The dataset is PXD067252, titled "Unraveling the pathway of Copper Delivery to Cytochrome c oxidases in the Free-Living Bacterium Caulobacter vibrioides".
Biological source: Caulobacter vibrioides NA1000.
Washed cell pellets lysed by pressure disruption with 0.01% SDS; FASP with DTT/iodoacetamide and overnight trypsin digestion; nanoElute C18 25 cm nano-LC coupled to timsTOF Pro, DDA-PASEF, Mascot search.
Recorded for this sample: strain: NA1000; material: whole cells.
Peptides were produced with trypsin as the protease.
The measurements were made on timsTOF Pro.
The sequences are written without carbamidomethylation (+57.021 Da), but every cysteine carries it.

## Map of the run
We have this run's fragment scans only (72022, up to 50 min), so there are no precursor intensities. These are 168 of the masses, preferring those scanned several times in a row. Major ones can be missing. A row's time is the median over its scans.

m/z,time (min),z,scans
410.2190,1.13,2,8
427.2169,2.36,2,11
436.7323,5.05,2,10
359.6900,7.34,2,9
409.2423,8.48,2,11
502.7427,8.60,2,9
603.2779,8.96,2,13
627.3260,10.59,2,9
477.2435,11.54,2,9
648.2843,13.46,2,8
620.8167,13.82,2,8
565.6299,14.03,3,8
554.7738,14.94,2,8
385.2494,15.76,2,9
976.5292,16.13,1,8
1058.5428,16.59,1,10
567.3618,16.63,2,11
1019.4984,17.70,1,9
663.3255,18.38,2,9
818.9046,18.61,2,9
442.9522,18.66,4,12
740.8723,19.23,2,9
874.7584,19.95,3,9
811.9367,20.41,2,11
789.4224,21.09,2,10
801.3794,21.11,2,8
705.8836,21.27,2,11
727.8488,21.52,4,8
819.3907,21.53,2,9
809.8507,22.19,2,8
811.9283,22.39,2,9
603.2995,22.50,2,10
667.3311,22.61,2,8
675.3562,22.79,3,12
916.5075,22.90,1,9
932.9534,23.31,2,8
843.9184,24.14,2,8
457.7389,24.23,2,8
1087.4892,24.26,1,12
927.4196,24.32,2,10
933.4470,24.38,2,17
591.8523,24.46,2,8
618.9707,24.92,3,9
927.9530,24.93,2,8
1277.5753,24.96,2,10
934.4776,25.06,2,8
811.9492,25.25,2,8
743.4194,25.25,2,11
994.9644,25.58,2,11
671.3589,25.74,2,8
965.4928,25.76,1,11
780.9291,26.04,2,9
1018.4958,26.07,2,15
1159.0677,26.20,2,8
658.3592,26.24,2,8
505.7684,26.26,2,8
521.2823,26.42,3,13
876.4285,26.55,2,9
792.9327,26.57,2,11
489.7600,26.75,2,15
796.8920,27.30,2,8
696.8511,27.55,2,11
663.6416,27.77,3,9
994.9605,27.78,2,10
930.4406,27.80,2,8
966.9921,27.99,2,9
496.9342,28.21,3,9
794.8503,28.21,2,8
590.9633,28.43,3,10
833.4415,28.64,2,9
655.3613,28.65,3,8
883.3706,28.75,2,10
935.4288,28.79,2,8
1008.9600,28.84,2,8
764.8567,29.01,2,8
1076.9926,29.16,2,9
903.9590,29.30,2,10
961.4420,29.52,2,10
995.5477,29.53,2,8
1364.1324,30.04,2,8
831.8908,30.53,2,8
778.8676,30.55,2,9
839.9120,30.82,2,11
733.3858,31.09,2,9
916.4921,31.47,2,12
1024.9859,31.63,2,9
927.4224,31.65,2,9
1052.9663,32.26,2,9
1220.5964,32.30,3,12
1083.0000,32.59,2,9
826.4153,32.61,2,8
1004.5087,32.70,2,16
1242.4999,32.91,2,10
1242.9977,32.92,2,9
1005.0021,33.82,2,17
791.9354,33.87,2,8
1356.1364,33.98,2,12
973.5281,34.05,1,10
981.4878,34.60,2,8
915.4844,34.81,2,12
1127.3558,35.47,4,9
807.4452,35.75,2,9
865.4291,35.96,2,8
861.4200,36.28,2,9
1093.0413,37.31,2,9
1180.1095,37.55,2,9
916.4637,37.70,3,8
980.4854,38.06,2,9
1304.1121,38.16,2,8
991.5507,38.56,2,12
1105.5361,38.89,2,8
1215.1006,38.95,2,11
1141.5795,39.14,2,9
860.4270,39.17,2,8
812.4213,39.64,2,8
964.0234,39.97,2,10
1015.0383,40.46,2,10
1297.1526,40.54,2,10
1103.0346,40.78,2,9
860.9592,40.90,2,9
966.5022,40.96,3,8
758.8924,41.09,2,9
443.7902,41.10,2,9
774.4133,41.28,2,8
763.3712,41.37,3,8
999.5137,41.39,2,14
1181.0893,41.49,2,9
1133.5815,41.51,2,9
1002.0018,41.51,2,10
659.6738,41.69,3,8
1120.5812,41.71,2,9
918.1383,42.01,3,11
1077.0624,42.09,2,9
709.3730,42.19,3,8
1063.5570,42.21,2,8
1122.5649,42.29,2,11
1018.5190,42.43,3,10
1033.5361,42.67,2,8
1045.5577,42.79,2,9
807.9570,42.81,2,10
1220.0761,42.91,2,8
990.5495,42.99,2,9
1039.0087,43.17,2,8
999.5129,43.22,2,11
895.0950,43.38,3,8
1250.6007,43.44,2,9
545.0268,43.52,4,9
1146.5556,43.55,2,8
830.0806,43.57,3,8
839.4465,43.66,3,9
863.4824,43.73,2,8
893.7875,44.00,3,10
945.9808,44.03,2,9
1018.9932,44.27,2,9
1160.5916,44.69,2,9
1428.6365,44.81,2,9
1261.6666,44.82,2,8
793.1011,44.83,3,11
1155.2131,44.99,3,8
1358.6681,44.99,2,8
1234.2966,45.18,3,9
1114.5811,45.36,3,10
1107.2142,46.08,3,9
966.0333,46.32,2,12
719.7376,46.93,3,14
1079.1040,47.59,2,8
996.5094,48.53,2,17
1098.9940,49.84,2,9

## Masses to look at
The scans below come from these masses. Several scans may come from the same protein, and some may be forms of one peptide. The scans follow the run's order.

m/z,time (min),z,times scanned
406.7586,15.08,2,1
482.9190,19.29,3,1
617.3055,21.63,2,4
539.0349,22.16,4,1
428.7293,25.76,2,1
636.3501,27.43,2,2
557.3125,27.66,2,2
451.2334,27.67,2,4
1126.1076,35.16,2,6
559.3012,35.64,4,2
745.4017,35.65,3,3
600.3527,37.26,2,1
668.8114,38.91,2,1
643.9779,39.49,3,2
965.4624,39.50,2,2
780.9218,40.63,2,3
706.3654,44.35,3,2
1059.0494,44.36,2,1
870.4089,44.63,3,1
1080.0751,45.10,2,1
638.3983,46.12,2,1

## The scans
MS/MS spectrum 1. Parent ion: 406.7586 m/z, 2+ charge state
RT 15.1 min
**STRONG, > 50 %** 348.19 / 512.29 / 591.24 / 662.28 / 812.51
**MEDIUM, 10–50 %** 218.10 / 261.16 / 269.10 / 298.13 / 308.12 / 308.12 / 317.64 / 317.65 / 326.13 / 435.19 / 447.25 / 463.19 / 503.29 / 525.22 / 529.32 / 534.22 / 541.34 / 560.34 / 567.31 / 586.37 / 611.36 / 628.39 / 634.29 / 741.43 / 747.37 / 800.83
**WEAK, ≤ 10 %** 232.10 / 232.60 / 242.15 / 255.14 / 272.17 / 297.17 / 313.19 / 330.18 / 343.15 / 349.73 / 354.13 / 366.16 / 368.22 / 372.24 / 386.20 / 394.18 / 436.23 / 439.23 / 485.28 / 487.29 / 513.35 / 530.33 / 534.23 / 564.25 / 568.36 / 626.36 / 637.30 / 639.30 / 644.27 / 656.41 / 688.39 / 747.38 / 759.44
Ion assignments: y2 +PR (272.17), y4 +TR (529.32), y5 +V (628.39), b5 (541.34), y2-17 (255.14), y4-17 (512.29), y5-17 (611.36), a5 (513.35), prec (812.51)
Likeliest peptide: ALVTRPR - 0.90

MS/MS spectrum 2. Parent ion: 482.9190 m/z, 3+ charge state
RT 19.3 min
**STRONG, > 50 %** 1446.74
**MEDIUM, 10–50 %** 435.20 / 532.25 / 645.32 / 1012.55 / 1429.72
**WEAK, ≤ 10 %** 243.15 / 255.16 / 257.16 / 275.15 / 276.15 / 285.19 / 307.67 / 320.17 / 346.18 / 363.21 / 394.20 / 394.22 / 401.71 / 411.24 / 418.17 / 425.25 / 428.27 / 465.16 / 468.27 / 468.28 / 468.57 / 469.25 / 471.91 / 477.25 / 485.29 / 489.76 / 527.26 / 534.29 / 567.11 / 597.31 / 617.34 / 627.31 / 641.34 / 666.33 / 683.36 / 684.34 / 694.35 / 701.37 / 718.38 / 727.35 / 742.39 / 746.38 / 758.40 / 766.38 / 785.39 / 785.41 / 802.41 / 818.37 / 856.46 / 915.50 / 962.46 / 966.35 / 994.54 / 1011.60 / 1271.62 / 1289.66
Ion assignments: y3 +PRR (428.27), y4 +G (485.29), y4^2 (243.15), y5^2 +E (307.67), y6 +S (701.37), y7 +T (802.41), y7^2 (401.71), y8 +L (915.50), y9 +P (1012.55), b2 +RY (320.17), b3 +D (435.20), b4 +P (532.25), b6 +LT (746.38), b8 +SE (962.46), y3-17 (411.24), y4-17 (468.27), y5-17 (597.31), y6-18 (683.36), y6-17 (684.34), y7-17 (785.39), y9-18 (994.54), b3-17 (418.17), prec-17^3 (477.25), prec (1446.74)
Likeliest peptide: RYDPLTSEGPRR - 0.99

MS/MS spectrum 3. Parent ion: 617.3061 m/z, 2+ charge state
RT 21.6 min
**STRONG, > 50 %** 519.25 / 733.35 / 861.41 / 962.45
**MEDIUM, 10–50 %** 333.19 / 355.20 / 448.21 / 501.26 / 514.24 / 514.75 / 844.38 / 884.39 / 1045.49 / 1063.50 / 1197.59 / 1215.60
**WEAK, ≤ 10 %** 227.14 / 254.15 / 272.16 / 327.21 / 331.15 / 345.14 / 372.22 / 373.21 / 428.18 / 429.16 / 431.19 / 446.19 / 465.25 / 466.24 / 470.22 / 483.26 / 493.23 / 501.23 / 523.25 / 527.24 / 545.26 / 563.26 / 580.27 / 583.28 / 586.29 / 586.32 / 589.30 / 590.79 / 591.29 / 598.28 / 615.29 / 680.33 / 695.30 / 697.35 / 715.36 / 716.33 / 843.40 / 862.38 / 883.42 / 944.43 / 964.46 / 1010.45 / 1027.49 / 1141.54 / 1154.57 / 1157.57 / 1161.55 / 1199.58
Ion assignments: y3 +GTR (333.19), y4 +D (448.21), y5 +A (519.25), y7 +DV (733.35), y8 +Q (861.41), y9 +T (962.45), y10 +T (1063.50), b3 +GLT (272.16), b4 +T (373.21), b5 +Q (501.26), b7 +DV (715.36), y4-17 (431.19), y7-17 (716.33), y8-18 (843.40), y8-17 (844.38), y9-18 (944.43), y10-18 (1045.49), y10-18^2 (523.25), b3-18 (254.15), b4-18 (355.20), b5-18 (483.26), b6-18 (598.28), b7-18 (697.35), b9-18 (883.42), b9-17 (884.39), int(TQD) (345.14), int(TTQD) (446.19)
Likeliest peptide: GLTTQDVADGTR - 0.99

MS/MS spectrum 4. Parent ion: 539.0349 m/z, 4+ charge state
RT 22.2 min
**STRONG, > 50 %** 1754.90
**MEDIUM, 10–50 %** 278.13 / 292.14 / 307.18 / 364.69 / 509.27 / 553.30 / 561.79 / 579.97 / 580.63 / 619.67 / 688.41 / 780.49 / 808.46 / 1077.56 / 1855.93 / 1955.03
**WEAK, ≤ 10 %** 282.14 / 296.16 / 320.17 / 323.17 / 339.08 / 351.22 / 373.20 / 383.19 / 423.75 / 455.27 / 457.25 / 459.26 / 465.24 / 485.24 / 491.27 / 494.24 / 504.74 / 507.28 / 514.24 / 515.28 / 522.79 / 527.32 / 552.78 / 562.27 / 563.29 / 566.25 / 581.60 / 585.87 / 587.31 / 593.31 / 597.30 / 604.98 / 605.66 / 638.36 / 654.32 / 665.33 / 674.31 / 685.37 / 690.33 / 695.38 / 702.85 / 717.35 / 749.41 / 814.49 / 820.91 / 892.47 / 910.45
Ion assignments: y6^2 (307.18), y7^2 +N[Deamidated] (364.69), y14^2 (654.32), y15^2 +P (702.85), y17^3 +PR (553.30), y18 +P (1754.90), y19 +T (1855.93), y20 +V (1955.03), b7 (749.41), y10-17 (910.45), y12-17^2 (552.78), y17-17^2 (820.91), int(TPP) (296.16), int(PPAG) (323.17), int(PPRPD) (563.29)
Likeliest peptide: TPVTPPRPDAPPAGAN[Deamidated]GRPGAR - 0.75; or anything else - 0.25

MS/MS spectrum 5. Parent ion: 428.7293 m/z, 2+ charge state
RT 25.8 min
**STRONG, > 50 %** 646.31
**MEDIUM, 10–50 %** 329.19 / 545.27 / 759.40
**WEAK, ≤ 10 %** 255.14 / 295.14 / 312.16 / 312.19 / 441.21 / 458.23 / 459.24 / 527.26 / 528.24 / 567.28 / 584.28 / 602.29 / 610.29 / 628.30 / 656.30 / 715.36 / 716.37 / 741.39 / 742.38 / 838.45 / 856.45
Ion assignments: y3 +GPR (329.19), y4 +E (458.23), y5 +S (545.27), y6 +T (646.31), y7 +L (759.40), b3 +PLT (312.19), y2-17 (255.14), y3-17 (312.16), y4-17 (441.21), y5-18 (527.26), y5-17 (528.24), y6-18 (628.30), y7-18 (741.39), y7-17 (742.38), b6-18 (567.28), prec (856.45)
Likeliest peptide: PLTSEGPR - 0.99

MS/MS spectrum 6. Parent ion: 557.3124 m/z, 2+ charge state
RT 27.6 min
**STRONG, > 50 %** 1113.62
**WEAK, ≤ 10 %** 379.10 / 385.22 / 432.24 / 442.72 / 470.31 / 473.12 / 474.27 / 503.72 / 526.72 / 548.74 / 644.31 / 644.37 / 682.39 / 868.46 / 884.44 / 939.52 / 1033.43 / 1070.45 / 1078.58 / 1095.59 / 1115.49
Ion assignments: y3 +WAR (432.24), y5 +PD (644.31), b4 (470.31), b6 +PD (682.39), b7 +W (868.46), y7-17 (884.44), y7-17^2 (442.72), prec (1113.62)
Likeliest peptide: VITRPDWAR - 0.99

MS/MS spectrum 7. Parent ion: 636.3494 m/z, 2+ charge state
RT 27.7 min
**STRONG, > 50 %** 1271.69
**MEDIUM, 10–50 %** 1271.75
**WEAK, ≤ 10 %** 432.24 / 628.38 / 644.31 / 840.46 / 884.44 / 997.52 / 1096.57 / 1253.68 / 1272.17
Relative to scan 6, the neutral mass is about 158.07 Da heavier. Shared peaks include that scan's y3 and y5. Moved by the same mass: that scan's b4 to 628.38 (b6 here), b6 to 840.46 (b8 here).
Ion assignments: y3 +WAR (432.24), y5 +PD (644.31), b6 (628.38), b8 +PD (840.46), y7-17 (884.44), y8-17 (997.52), y9-17 (1096.57), prec (1271.69)
Likeliest peptide: ASVITRPDWAR - 0.60; or anything else - 0.40

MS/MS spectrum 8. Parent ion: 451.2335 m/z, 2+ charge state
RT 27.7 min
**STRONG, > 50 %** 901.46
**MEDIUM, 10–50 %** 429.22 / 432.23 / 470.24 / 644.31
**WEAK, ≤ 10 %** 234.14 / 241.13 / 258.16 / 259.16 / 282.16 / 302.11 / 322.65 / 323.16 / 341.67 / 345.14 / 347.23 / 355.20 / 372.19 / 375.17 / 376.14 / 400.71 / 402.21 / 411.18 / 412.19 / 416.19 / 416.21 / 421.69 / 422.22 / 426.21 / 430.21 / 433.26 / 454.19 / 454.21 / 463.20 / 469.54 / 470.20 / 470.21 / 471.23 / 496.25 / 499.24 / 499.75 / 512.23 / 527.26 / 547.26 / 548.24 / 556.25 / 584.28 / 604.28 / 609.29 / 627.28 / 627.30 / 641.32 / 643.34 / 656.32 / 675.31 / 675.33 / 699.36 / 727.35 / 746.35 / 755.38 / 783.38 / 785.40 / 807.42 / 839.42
Against scan 6, this peptide measures about 212.16 Da lighter. Recurring here: scan 6's y3 and y5. Shifted by that mass: scan 6's b6 to 470.24 (b4 here), b7 to 656.32 (b5 here).
Ion assignments: y3 +WAR (432.23), y4 +D (547.26), y5 +P (644.31), y6^2 +R (400.71), b2 +TR (258.16), b3 +P (355.20), b4 +D (470.24), b5 +W (656.32), b6 +A (727.35), y5-17 (627.28), y6-17 (783.38), b2-17 (241.13), a6 (699.36), prec (901.46)
Likeliest peptide: TRPDWAR - 0.99

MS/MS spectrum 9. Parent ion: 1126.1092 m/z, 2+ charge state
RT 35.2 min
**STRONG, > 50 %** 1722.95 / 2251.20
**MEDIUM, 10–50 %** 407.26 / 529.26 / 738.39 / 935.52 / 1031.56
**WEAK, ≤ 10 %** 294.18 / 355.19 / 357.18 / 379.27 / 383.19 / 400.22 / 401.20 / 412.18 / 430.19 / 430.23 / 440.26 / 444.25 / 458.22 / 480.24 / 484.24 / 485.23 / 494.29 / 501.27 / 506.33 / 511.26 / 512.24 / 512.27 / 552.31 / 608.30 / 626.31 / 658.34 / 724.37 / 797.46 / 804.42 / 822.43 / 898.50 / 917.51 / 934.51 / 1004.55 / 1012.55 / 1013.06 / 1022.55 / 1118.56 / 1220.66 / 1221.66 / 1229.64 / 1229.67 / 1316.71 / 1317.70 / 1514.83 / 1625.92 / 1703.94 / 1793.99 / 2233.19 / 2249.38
Ion assignments: y4 (440.26), y7 +PSN (738.39), y9 +PV (934.51), y10 +P (1031.56), y12 +PT (1229.67), y13 +S (1316.71), y16 +PVI (1625.92), y17 +P (1722.95), y18 +A (1793.99), b3 +VEQ (357.18), b4 +T (458.22), b5 +A (529.26), b6 +P (626.31), b8 +PV (822.43), b9 +I (935.52), b10 +S (1022.55), b12 +PT (1220.66), b13 +P (1317.70), b5-18 (511.26), b6-18 (608.30), b8-18 (804.42), b9-18 (917.51), b10-18 (1004.55), a4 (430.23), prec (2251.20), int(PPV) (294.18), int(SPTP) (383.19), int(PPVI) (407.26), int(EQTA) (430.19), int(PPVIS) (494.29), b12 isotope (1221.66)
Likeliest peptide: VEQTAPPVISPTPPVPSNPPAR - 0.99

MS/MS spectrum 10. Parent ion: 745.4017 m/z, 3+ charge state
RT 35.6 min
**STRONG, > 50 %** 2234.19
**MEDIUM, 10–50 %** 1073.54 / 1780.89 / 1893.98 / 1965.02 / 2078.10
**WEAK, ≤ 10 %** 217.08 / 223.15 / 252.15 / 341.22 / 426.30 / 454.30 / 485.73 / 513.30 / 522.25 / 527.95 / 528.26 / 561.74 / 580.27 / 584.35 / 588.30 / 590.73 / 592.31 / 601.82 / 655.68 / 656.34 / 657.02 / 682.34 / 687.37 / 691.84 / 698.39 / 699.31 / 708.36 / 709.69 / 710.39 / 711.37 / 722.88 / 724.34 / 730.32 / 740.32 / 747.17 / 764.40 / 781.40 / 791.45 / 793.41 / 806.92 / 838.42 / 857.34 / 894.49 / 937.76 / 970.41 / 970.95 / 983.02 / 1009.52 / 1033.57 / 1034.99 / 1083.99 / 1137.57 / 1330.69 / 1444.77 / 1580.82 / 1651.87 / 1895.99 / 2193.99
Ion assignments: y6 (710.39), y9 +PHE (1073.54), y11 +EK (1330.69), y13 +HI (1580.82), y14 +A (1651.87), y15 +E (1780.89), y16 +L (1893.98), y17 +A (1965.02), y17^2 (983.02), y17^3 (655.68), y18 +I (2078.10), b4 (341.22), b5 +L (454.30), b8 +EAH (791.45), b10 +IE (1033.57), b13^2 +KPH (698.39), y9-18^2 (528.26), y10-18^2 (592.31), prec (2234.19)
Likeliest peptide: GVIALEAHIEKPHESTIFSR - 0.99

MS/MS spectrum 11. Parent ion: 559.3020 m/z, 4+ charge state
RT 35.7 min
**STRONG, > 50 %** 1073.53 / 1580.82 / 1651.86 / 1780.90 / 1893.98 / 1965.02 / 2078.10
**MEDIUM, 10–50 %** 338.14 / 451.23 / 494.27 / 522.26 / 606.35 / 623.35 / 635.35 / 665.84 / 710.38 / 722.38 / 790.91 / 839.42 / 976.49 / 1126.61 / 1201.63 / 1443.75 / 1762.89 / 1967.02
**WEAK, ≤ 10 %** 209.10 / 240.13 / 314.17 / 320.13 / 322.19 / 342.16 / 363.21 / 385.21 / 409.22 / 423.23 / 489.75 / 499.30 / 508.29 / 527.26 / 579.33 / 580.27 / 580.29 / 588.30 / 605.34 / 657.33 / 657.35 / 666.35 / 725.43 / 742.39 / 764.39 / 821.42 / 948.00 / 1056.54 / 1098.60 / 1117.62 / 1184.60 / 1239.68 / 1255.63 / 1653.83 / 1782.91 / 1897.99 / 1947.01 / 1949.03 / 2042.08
The same neutral mass as scan 10, in a different charge state and at about the same time. The peaks in common include that scan's y6, y9, y13, y14, y15, y16, y17 and y18.
Ion assignments: y3 +FSR (409.22), y5 +TI (623.35), y6 +S (710.38), y7 +E (839.42), y8 +H (976.49), y9 +P (1073.53), y10 +K (1201.63), y11^2 +E (665.84), y12 +I (1443.75), y12^2 (722.38), y13 +H (1580.82), y13^2 (790.91), y14 +A (1651.86), y15 +E (1780.90), y16 +L (1893.98), y17 +A (1965.02), y18 +I (2078.10), y5-18 (605.34), y7-18 (821.42), y10-17 (1184.60), y11-17^2 (657.33), y15-18 (1762.89), y17-18 (1947.01), b19-18 (2042.08), int(AH) (209.10), int(ALE) (314.17), int(EAH-18) (320.13), int(AHI) (322.19), int(EAH) (338.14), int(KPH) (363.21), int(ALEA) (385.21), int(LEAH) (451.23)
Likeliest peptide: GVIALEAHIEKPHESTIFSR - 0.99

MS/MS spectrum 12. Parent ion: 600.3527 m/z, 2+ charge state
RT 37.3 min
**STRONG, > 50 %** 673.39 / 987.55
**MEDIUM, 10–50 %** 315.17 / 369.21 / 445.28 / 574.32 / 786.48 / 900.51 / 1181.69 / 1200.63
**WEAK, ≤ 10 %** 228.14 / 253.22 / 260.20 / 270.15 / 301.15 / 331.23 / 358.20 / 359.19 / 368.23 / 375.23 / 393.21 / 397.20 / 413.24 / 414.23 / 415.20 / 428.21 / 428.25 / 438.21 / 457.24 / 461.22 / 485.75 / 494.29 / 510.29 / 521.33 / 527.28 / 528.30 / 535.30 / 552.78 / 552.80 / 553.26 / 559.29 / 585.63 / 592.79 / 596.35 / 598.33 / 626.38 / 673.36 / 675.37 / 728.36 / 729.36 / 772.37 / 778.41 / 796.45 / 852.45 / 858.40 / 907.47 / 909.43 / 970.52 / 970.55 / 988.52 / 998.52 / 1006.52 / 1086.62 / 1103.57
Ion assignments: y2 +LK (260.20), y3 +A (331.23), y4 +N (445.28), y5 +E (574.32), y6 +V (673.39), y7 +L (786.48), y8 +N (900.51), y9 +S (987.55), y10 +V (1086.62), b4 (414.23), b6 +LV (626.38), y4-17 (428.25), y9-17 (970.52), y10-17^2 (535.30), b4-17 (397.20), b5-17 (510.29), b8-17 (852.45), int(VSN) (301.15), int(SNL) (315.17), int(ENAL) (428.21)
Likeliest peptide: LVSNLVENALK - 0.99

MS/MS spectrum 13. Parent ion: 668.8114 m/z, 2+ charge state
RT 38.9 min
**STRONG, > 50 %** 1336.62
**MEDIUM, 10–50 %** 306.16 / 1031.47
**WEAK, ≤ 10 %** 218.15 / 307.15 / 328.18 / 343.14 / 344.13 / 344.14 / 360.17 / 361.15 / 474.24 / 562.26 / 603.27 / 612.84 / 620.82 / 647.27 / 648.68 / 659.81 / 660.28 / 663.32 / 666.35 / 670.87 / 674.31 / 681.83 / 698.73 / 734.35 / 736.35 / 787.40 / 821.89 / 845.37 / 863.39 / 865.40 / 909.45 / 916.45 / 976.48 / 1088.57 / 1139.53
Ion assignments: y2 +MR (306.16), y5 +LED (663.32), y6 +A (734.35), y7 +E (863.39), y8 +I (976.48), y9 +Y (1139.53), b3 +QS[Dehydrated]Y (361.15), b4 +I (474.24), b5 +E (603.27), b6 +A (674.31), b7 +L (787.40), b8 +E (916.45), b9 +D (1031.47), y7-18 (845.37), b3-18 (343.14), b3-17 (344.13), prec-18^2 (659.81), prec (1336.62)
Likeliest peptide: QS[Dehydrated]YIEALEDMR - 0.85; or anything else - 0.15

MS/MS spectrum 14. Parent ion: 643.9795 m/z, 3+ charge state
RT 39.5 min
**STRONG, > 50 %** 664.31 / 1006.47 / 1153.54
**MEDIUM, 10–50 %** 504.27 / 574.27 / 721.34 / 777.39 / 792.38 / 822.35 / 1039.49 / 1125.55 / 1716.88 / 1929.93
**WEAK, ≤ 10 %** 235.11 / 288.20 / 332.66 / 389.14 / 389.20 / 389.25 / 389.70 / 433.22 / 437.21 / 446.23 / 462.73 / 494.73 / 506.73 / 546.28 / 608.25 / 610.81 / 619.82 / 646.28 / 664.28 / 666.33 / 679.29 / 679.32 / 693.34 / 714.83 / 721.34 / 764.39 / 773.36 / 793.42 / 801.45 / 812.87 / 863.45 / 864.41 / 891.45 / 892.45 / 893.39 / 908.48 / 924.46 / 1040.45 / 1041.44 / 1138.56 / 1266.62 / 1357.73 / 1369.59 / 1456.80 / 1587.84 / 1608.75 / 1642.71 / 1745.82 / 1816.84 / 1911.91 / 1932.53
Ion assignments: y2 +LR (288.20), y3 +T (389.25), y4 +D (504.27), y5 +C (664.31), y5^2 (332.66), y6 +I (777.39), y6^2 (389.20), y7 +F (924.46), y7^2 (462.73), y8 +D (1039.49), y9 +V (1138.56), y13 (1608.75), y14 +H (1745.82), y15 +A (1816.84), b4 (437.21), b5 +H (574.27), b6 +F (721.34), b7 +A (792.38), b8 +V (891.45), b8^2 (446.23), b9 +D (1006.47), b10 +F (1153.54), b11 +I (1266.62), b14 +CDT (1642.71), y14-18^2 (864.41), b9-18^2 (494.73), b14-18^2 (812.87), a6 (693.34), a8 (863.45), a10 (1125.55), prec (1929.93)
Likeliest peptide: IAHDHFAVDFICDTLR - 0.99

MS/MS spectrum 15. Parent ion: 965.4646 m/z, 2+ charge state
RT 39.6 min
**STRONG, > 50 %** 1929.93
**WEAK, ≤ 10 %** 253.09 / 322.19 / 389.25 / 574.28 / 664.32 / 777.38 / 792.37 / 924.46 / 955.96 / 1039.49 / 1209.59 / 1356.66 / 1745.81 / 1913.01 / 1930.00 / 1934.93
Same neutral mass as scan 14, at another charge and at about the same time. The peaks in common include that scan's b5, b7, y3, y5, y6, y7, y8 and y14.
Ion assignments: y3 +TLR (389.25), y5 +CD (664.32), y6 +I (777.38), y7 +F (924.46), y8 +D (1039.49), y10 +AV (1209.59), y11 +F (1356.66), y14 +HDH (1745.81), b3 +IAH (322.19), b5 +DH (574.28), b7 +FA (792.37), prec (1929.93)
Likeliest peptide: IAHDHFAVDFICDTLR - 0.90

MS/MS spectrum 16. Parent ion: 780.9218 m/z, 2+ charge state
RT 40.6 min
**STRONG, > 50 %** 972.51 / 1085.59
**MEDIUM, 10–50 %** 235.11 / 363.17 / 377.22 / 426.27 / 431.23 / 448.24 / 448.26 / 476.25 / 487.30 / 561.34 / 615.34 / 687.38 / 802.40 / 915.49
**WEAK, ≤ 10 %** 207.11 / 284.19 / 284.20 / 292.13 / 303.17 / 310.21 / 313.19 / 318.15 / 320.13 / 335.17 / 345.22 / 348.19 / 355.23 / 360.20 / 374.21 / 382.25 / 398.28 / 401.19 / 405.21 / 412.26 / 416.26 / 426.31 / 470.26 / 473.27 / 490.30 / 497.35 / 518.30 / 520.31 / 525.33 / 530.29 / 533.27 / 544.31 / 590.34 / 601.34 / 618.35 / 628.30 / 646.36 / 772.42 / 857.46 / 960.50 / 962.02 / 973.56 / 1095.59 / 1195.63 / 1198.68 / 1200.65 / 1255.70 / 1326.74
Ion assignments: y3 +VAR (345.22), y4 +A (416.26), y5 +A (487.30), y7 +AE (687.38), y8 +D (802.40), y9 +L (915.49), y10 +G (972.51), y11 +L (1085.59), y12 +L (1198.68), y13 +G (1255.70), y14 +A (1326.74), b2 +AY (235.11), b4 +AG (363.17), b5 +L (476.25), b7 +LG (646.36), y5-17 (470.26), a2 (207.11), a4 (335.17), a5 (448.26), int(GLL) (284.20), int(YAG) (292.13), int(AAVA) (313.19), int(AGLL) (355.23), int(YAGL) (405.21)
Likeliest peptide: AYAGLLGLDAEAAVAR - 0.99

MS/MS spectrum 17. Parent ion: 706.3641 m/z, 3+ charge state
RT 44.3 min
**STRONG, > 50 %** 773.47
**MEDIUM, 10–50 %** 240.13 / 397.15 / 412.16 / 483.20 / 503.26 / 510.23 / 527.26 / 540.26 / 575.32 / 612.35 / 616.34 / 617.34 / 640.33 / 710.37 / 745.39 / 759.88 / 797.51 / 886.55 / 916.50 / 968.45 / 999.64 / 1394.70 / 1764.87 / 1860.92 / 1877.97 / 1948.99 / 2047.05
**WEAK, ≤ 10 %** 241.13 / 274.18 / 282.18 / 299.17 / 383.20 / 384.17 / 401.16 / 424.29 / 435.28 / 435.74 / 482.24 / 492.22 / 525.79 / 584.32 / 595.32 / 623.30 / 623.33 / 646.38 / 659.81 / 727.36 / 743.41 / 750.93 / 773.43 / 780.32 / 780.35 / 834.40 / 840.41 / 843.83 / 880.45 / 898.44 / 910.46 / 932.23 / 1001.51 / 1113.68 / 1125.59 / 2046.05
Ion assignments: y4 (540.26), y6 +AV (710.37), y8 +EE (968.45), y11^2 +HNV (659.81), y13^2 +VT (759.88), y15 +VF (1764.87), y16 +L (1877.97), y17 +A (1948.99), y18 +P (2046.05), b3 +APA (240.13), b10^2 (525.79), b11^2 +V (575.32), y16-17 (1860.92), int(PAL) (282.18)
Likeliest peptide: APALVFVTHNVEEAVYMAR - 0.99
Further peaks fit a co-eluting peptide: GGGQNLLPIQFLR, charge 2, m/z 706.90; its peaks: b6 (527.26), y6 (773.47), y7 (886.55), y8 (999.64)

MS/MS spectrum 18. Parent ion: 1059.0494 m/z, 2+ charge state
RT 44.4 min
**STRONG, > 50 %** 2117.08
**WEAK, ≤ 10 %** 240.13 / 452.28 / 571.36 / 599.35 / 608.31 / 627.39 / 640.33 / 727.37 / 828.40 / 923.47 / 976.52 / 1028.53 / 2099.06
Ion assignments: b3 +APA (240.13), b5 +LV (452.28), b6 +F (599.35), a6 (571.36), prec (2117.08)
Likeliest peptide: APALVFVTHNVEEAVYMAR - 0.60; or anything else - 0.40

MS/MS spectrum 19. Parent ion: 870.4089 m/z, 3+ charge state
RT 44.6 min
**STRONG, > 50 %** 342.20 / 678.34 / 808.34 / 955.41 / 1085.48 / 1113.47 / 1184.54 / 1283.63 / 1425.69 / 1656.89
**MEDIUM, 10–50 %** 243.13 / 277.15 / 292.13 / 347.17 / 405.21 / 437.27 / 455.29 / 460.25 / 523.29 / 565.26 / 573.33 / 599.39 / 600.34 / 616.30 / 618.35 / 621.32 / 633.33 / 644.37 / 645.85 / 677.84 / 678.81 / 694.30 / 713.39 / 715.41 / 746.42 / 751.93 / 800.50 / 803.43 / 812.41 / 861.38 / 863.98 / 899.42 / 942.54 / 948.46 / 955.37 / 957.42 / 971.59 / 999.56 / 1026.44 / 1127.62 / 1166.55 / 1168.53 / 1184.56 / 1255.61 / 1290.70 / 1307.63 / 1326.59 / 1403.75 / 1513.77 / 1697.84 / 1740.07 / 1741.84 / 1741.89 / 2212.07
Ion assignments: y5 (694.30), y6 +N (808.34), y7 +F (955.41), y8 +A (1026.44), y9 +S (1113.47), y12 +AAA (1326.59), b5 (523.29), b8 +MTG (812.41), b9 +S (899.42), b11 +GE (1085.48), b12 +V (1184.56), b13 +V (1283.63), b15 +AA (1425.69), b12-18 (1166.55)
Likeliest peptide: TPPLNMTGSGEVVAAASAFNMMQER - 0.99

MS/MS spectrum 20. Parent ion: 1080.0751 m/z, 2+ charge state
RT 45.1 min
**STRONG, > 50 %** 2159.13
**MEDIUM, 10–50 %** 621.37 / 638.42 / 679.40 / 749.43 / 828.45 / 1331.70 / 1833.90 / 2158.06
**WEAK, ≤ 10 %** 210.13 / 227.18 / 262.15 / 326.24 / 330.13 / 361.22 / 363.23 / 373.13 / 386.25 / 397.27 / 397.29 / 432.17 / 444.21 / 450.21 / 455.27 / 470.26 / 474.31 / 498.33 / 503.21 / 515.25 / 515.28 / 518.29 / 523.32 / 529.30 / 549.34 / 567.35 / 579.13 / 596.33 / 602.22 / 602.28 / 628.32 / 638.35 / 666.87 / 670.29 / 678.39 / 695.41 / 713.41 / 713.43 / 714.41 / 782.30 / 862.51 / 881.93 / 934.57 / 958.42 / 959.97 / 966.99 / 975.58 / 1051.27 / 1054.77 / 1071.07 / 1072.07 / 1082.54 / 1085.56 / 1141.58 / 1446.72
Ion assignments: y2 +SR (262.15), y3 +V (361.22), y4 +L (474.31), y5 +F (621.37), y6 +G (678.39), y7 +A (749.43), y8 +L (862.51), y13 (1331.70), y14 +D (1446.72), y17^2 +TSQ (881.93), y18 +A (1833.90), y19^2 +V (966.99), b2 +II (227.18), b3 +V (326.24), b4 +A (397.29), b5 +T (498.33), b7 +SQ (713.41), b8 +D (828.45), b6-18 (567.35), b7-18 (695.41), prec-18^2 (1071.07), prec (2159.13), int(ADDA) (373.13), int(TSQD) (432.17)
Likeliest peptide: IIVATSQDPADDALAGFLVSR - 0.99

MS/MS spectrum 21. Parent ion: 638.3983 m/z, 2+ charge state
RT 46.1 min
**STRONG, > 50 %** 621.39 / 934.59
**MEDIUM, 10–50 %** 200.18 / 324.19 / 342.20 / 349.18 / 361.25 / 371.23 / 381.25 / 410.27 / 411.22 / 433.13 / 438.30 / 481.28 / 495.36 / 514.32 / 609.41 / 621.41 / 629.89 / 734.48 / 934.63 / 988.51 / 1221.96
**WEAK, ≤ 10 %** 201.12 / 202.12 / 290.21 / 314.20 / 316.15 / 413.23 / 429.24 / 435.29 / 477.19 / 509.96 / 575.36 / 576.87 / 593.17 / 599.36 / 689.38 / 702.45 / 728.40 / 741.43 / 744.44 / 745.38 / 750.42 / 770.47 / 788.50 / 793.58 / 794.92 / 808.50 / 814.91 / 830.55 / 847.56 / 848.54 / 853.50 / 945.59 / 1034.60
Ion assignments: y3 +LTK (361.25), y5 +FL (621.39), y6 +L (734.48), y7 +L (847.56), y8 +S (934.59), b3 +DLL (342.20), b4 +S (429.24), y7-17 (830.55), b3-18 (324.19), b4-18 (411.22), a2 (201.12), a3 (314.20), prec-17^2 (629.89)
Likeliest peptide: DLLSLLFLLTK - 0.99

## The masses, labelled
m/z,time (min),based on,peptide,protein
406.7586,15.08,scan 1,ALVTRPR,malK
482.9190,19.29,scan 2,RYDPLTSEGPRR,tonB1
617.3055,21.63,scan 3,GLTTQDVADGTR,rodZ
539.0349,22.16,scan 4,TPVTPPRPDAPPAGAN[Deamidated]GRPGAR (uncertain),"histidine kinase (A0A0H3C621), if the peptide is right"
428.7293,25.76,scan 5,PLTSEGPR,tonB1
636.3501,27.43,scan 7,ASVITRPDWAR (uncertain),"tonB1, if the peptide is right"
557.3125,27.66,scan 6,VITRPDWAR,tonB1
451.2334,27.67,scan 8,TRPDWAR,tonB1
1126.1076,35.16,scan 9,VEQTAPPVISPTPPVPSNPPAR,tonB1
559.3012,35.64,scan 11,GVIALEAHIEKPHESTIFSR,motA
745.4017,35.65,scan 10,GVIALEAHIEKPHESTIFSR,motA
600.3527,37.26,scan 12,LVSNLVENALK,histidine kinase (A0A0H3C621)
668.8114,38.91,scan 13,QS[Dehydrated]YIEALEDMR,rodZ
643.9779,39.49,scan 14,IAHDHFAVDFICDTLR,motA
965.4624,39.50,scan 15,IAHDHFAVDFICDTLR,motA
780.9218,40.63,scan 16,AYAGLLGLDAEAAVAR,rodZ
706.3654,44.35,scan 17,APALVFVTHNVEEAVYMAR,malK
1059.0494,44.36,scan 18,APALVFVTHNVEEAVYMAR (uncertain),"malK, if the peptide is right"
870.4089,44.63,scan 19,TPPLNMTGSGEVVAAASAFNMMQER,histidine kinase (A0A0H3C621)
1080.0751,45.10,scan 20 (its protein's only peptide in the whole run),IIVATSQDPADDALAGFLVSR,Spore coat polysaccharide biosynthesis protein spsF (A0A0H3CCV2) (rests on one peptide)
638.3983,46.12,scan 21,DLLSLLFLLTK,motA

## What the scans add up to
- Scans 1 and 17: 2 peptides of Maltose/maltodextrin transport ATP-binding protein malK (malK, A0A0H3C9U1). These scans cover residues 141-147 and 178-196 of its 249 residues. Scan 18 may belong here too.
- Scans 2, 5, 6, 8 and 9: 5 peptides of TonB1 protein (tonB1, A0A0H3C912). These scans cover residues 11-22, 122-143 and 146-154 of its 243 residues. Scan 7 may belong here too.
- Scans 3, 13 and 16: 3 peptides of Helix-turn-helix DNA-binding protein RodZ (rodZ, A0A0H3C4V7). These scans cover residues 49-60, 63-73 and 89-104 of its 354 residues.
- Scans 10, 11, 14, 15 and 21: 3 peptides of Chemotaxis motA protein (motA, A0A0H3C5K4). These scans cover residues 79-89, 95-114 and 118-133 of its 288 residues.
- Scans 12 and 19: 2 peptides of histidine kinase (CCNA_01239, A0A0H3C621). These scans cover residues 241-265 and 376-386 of its 475 residues. Scan 4 may belong here too.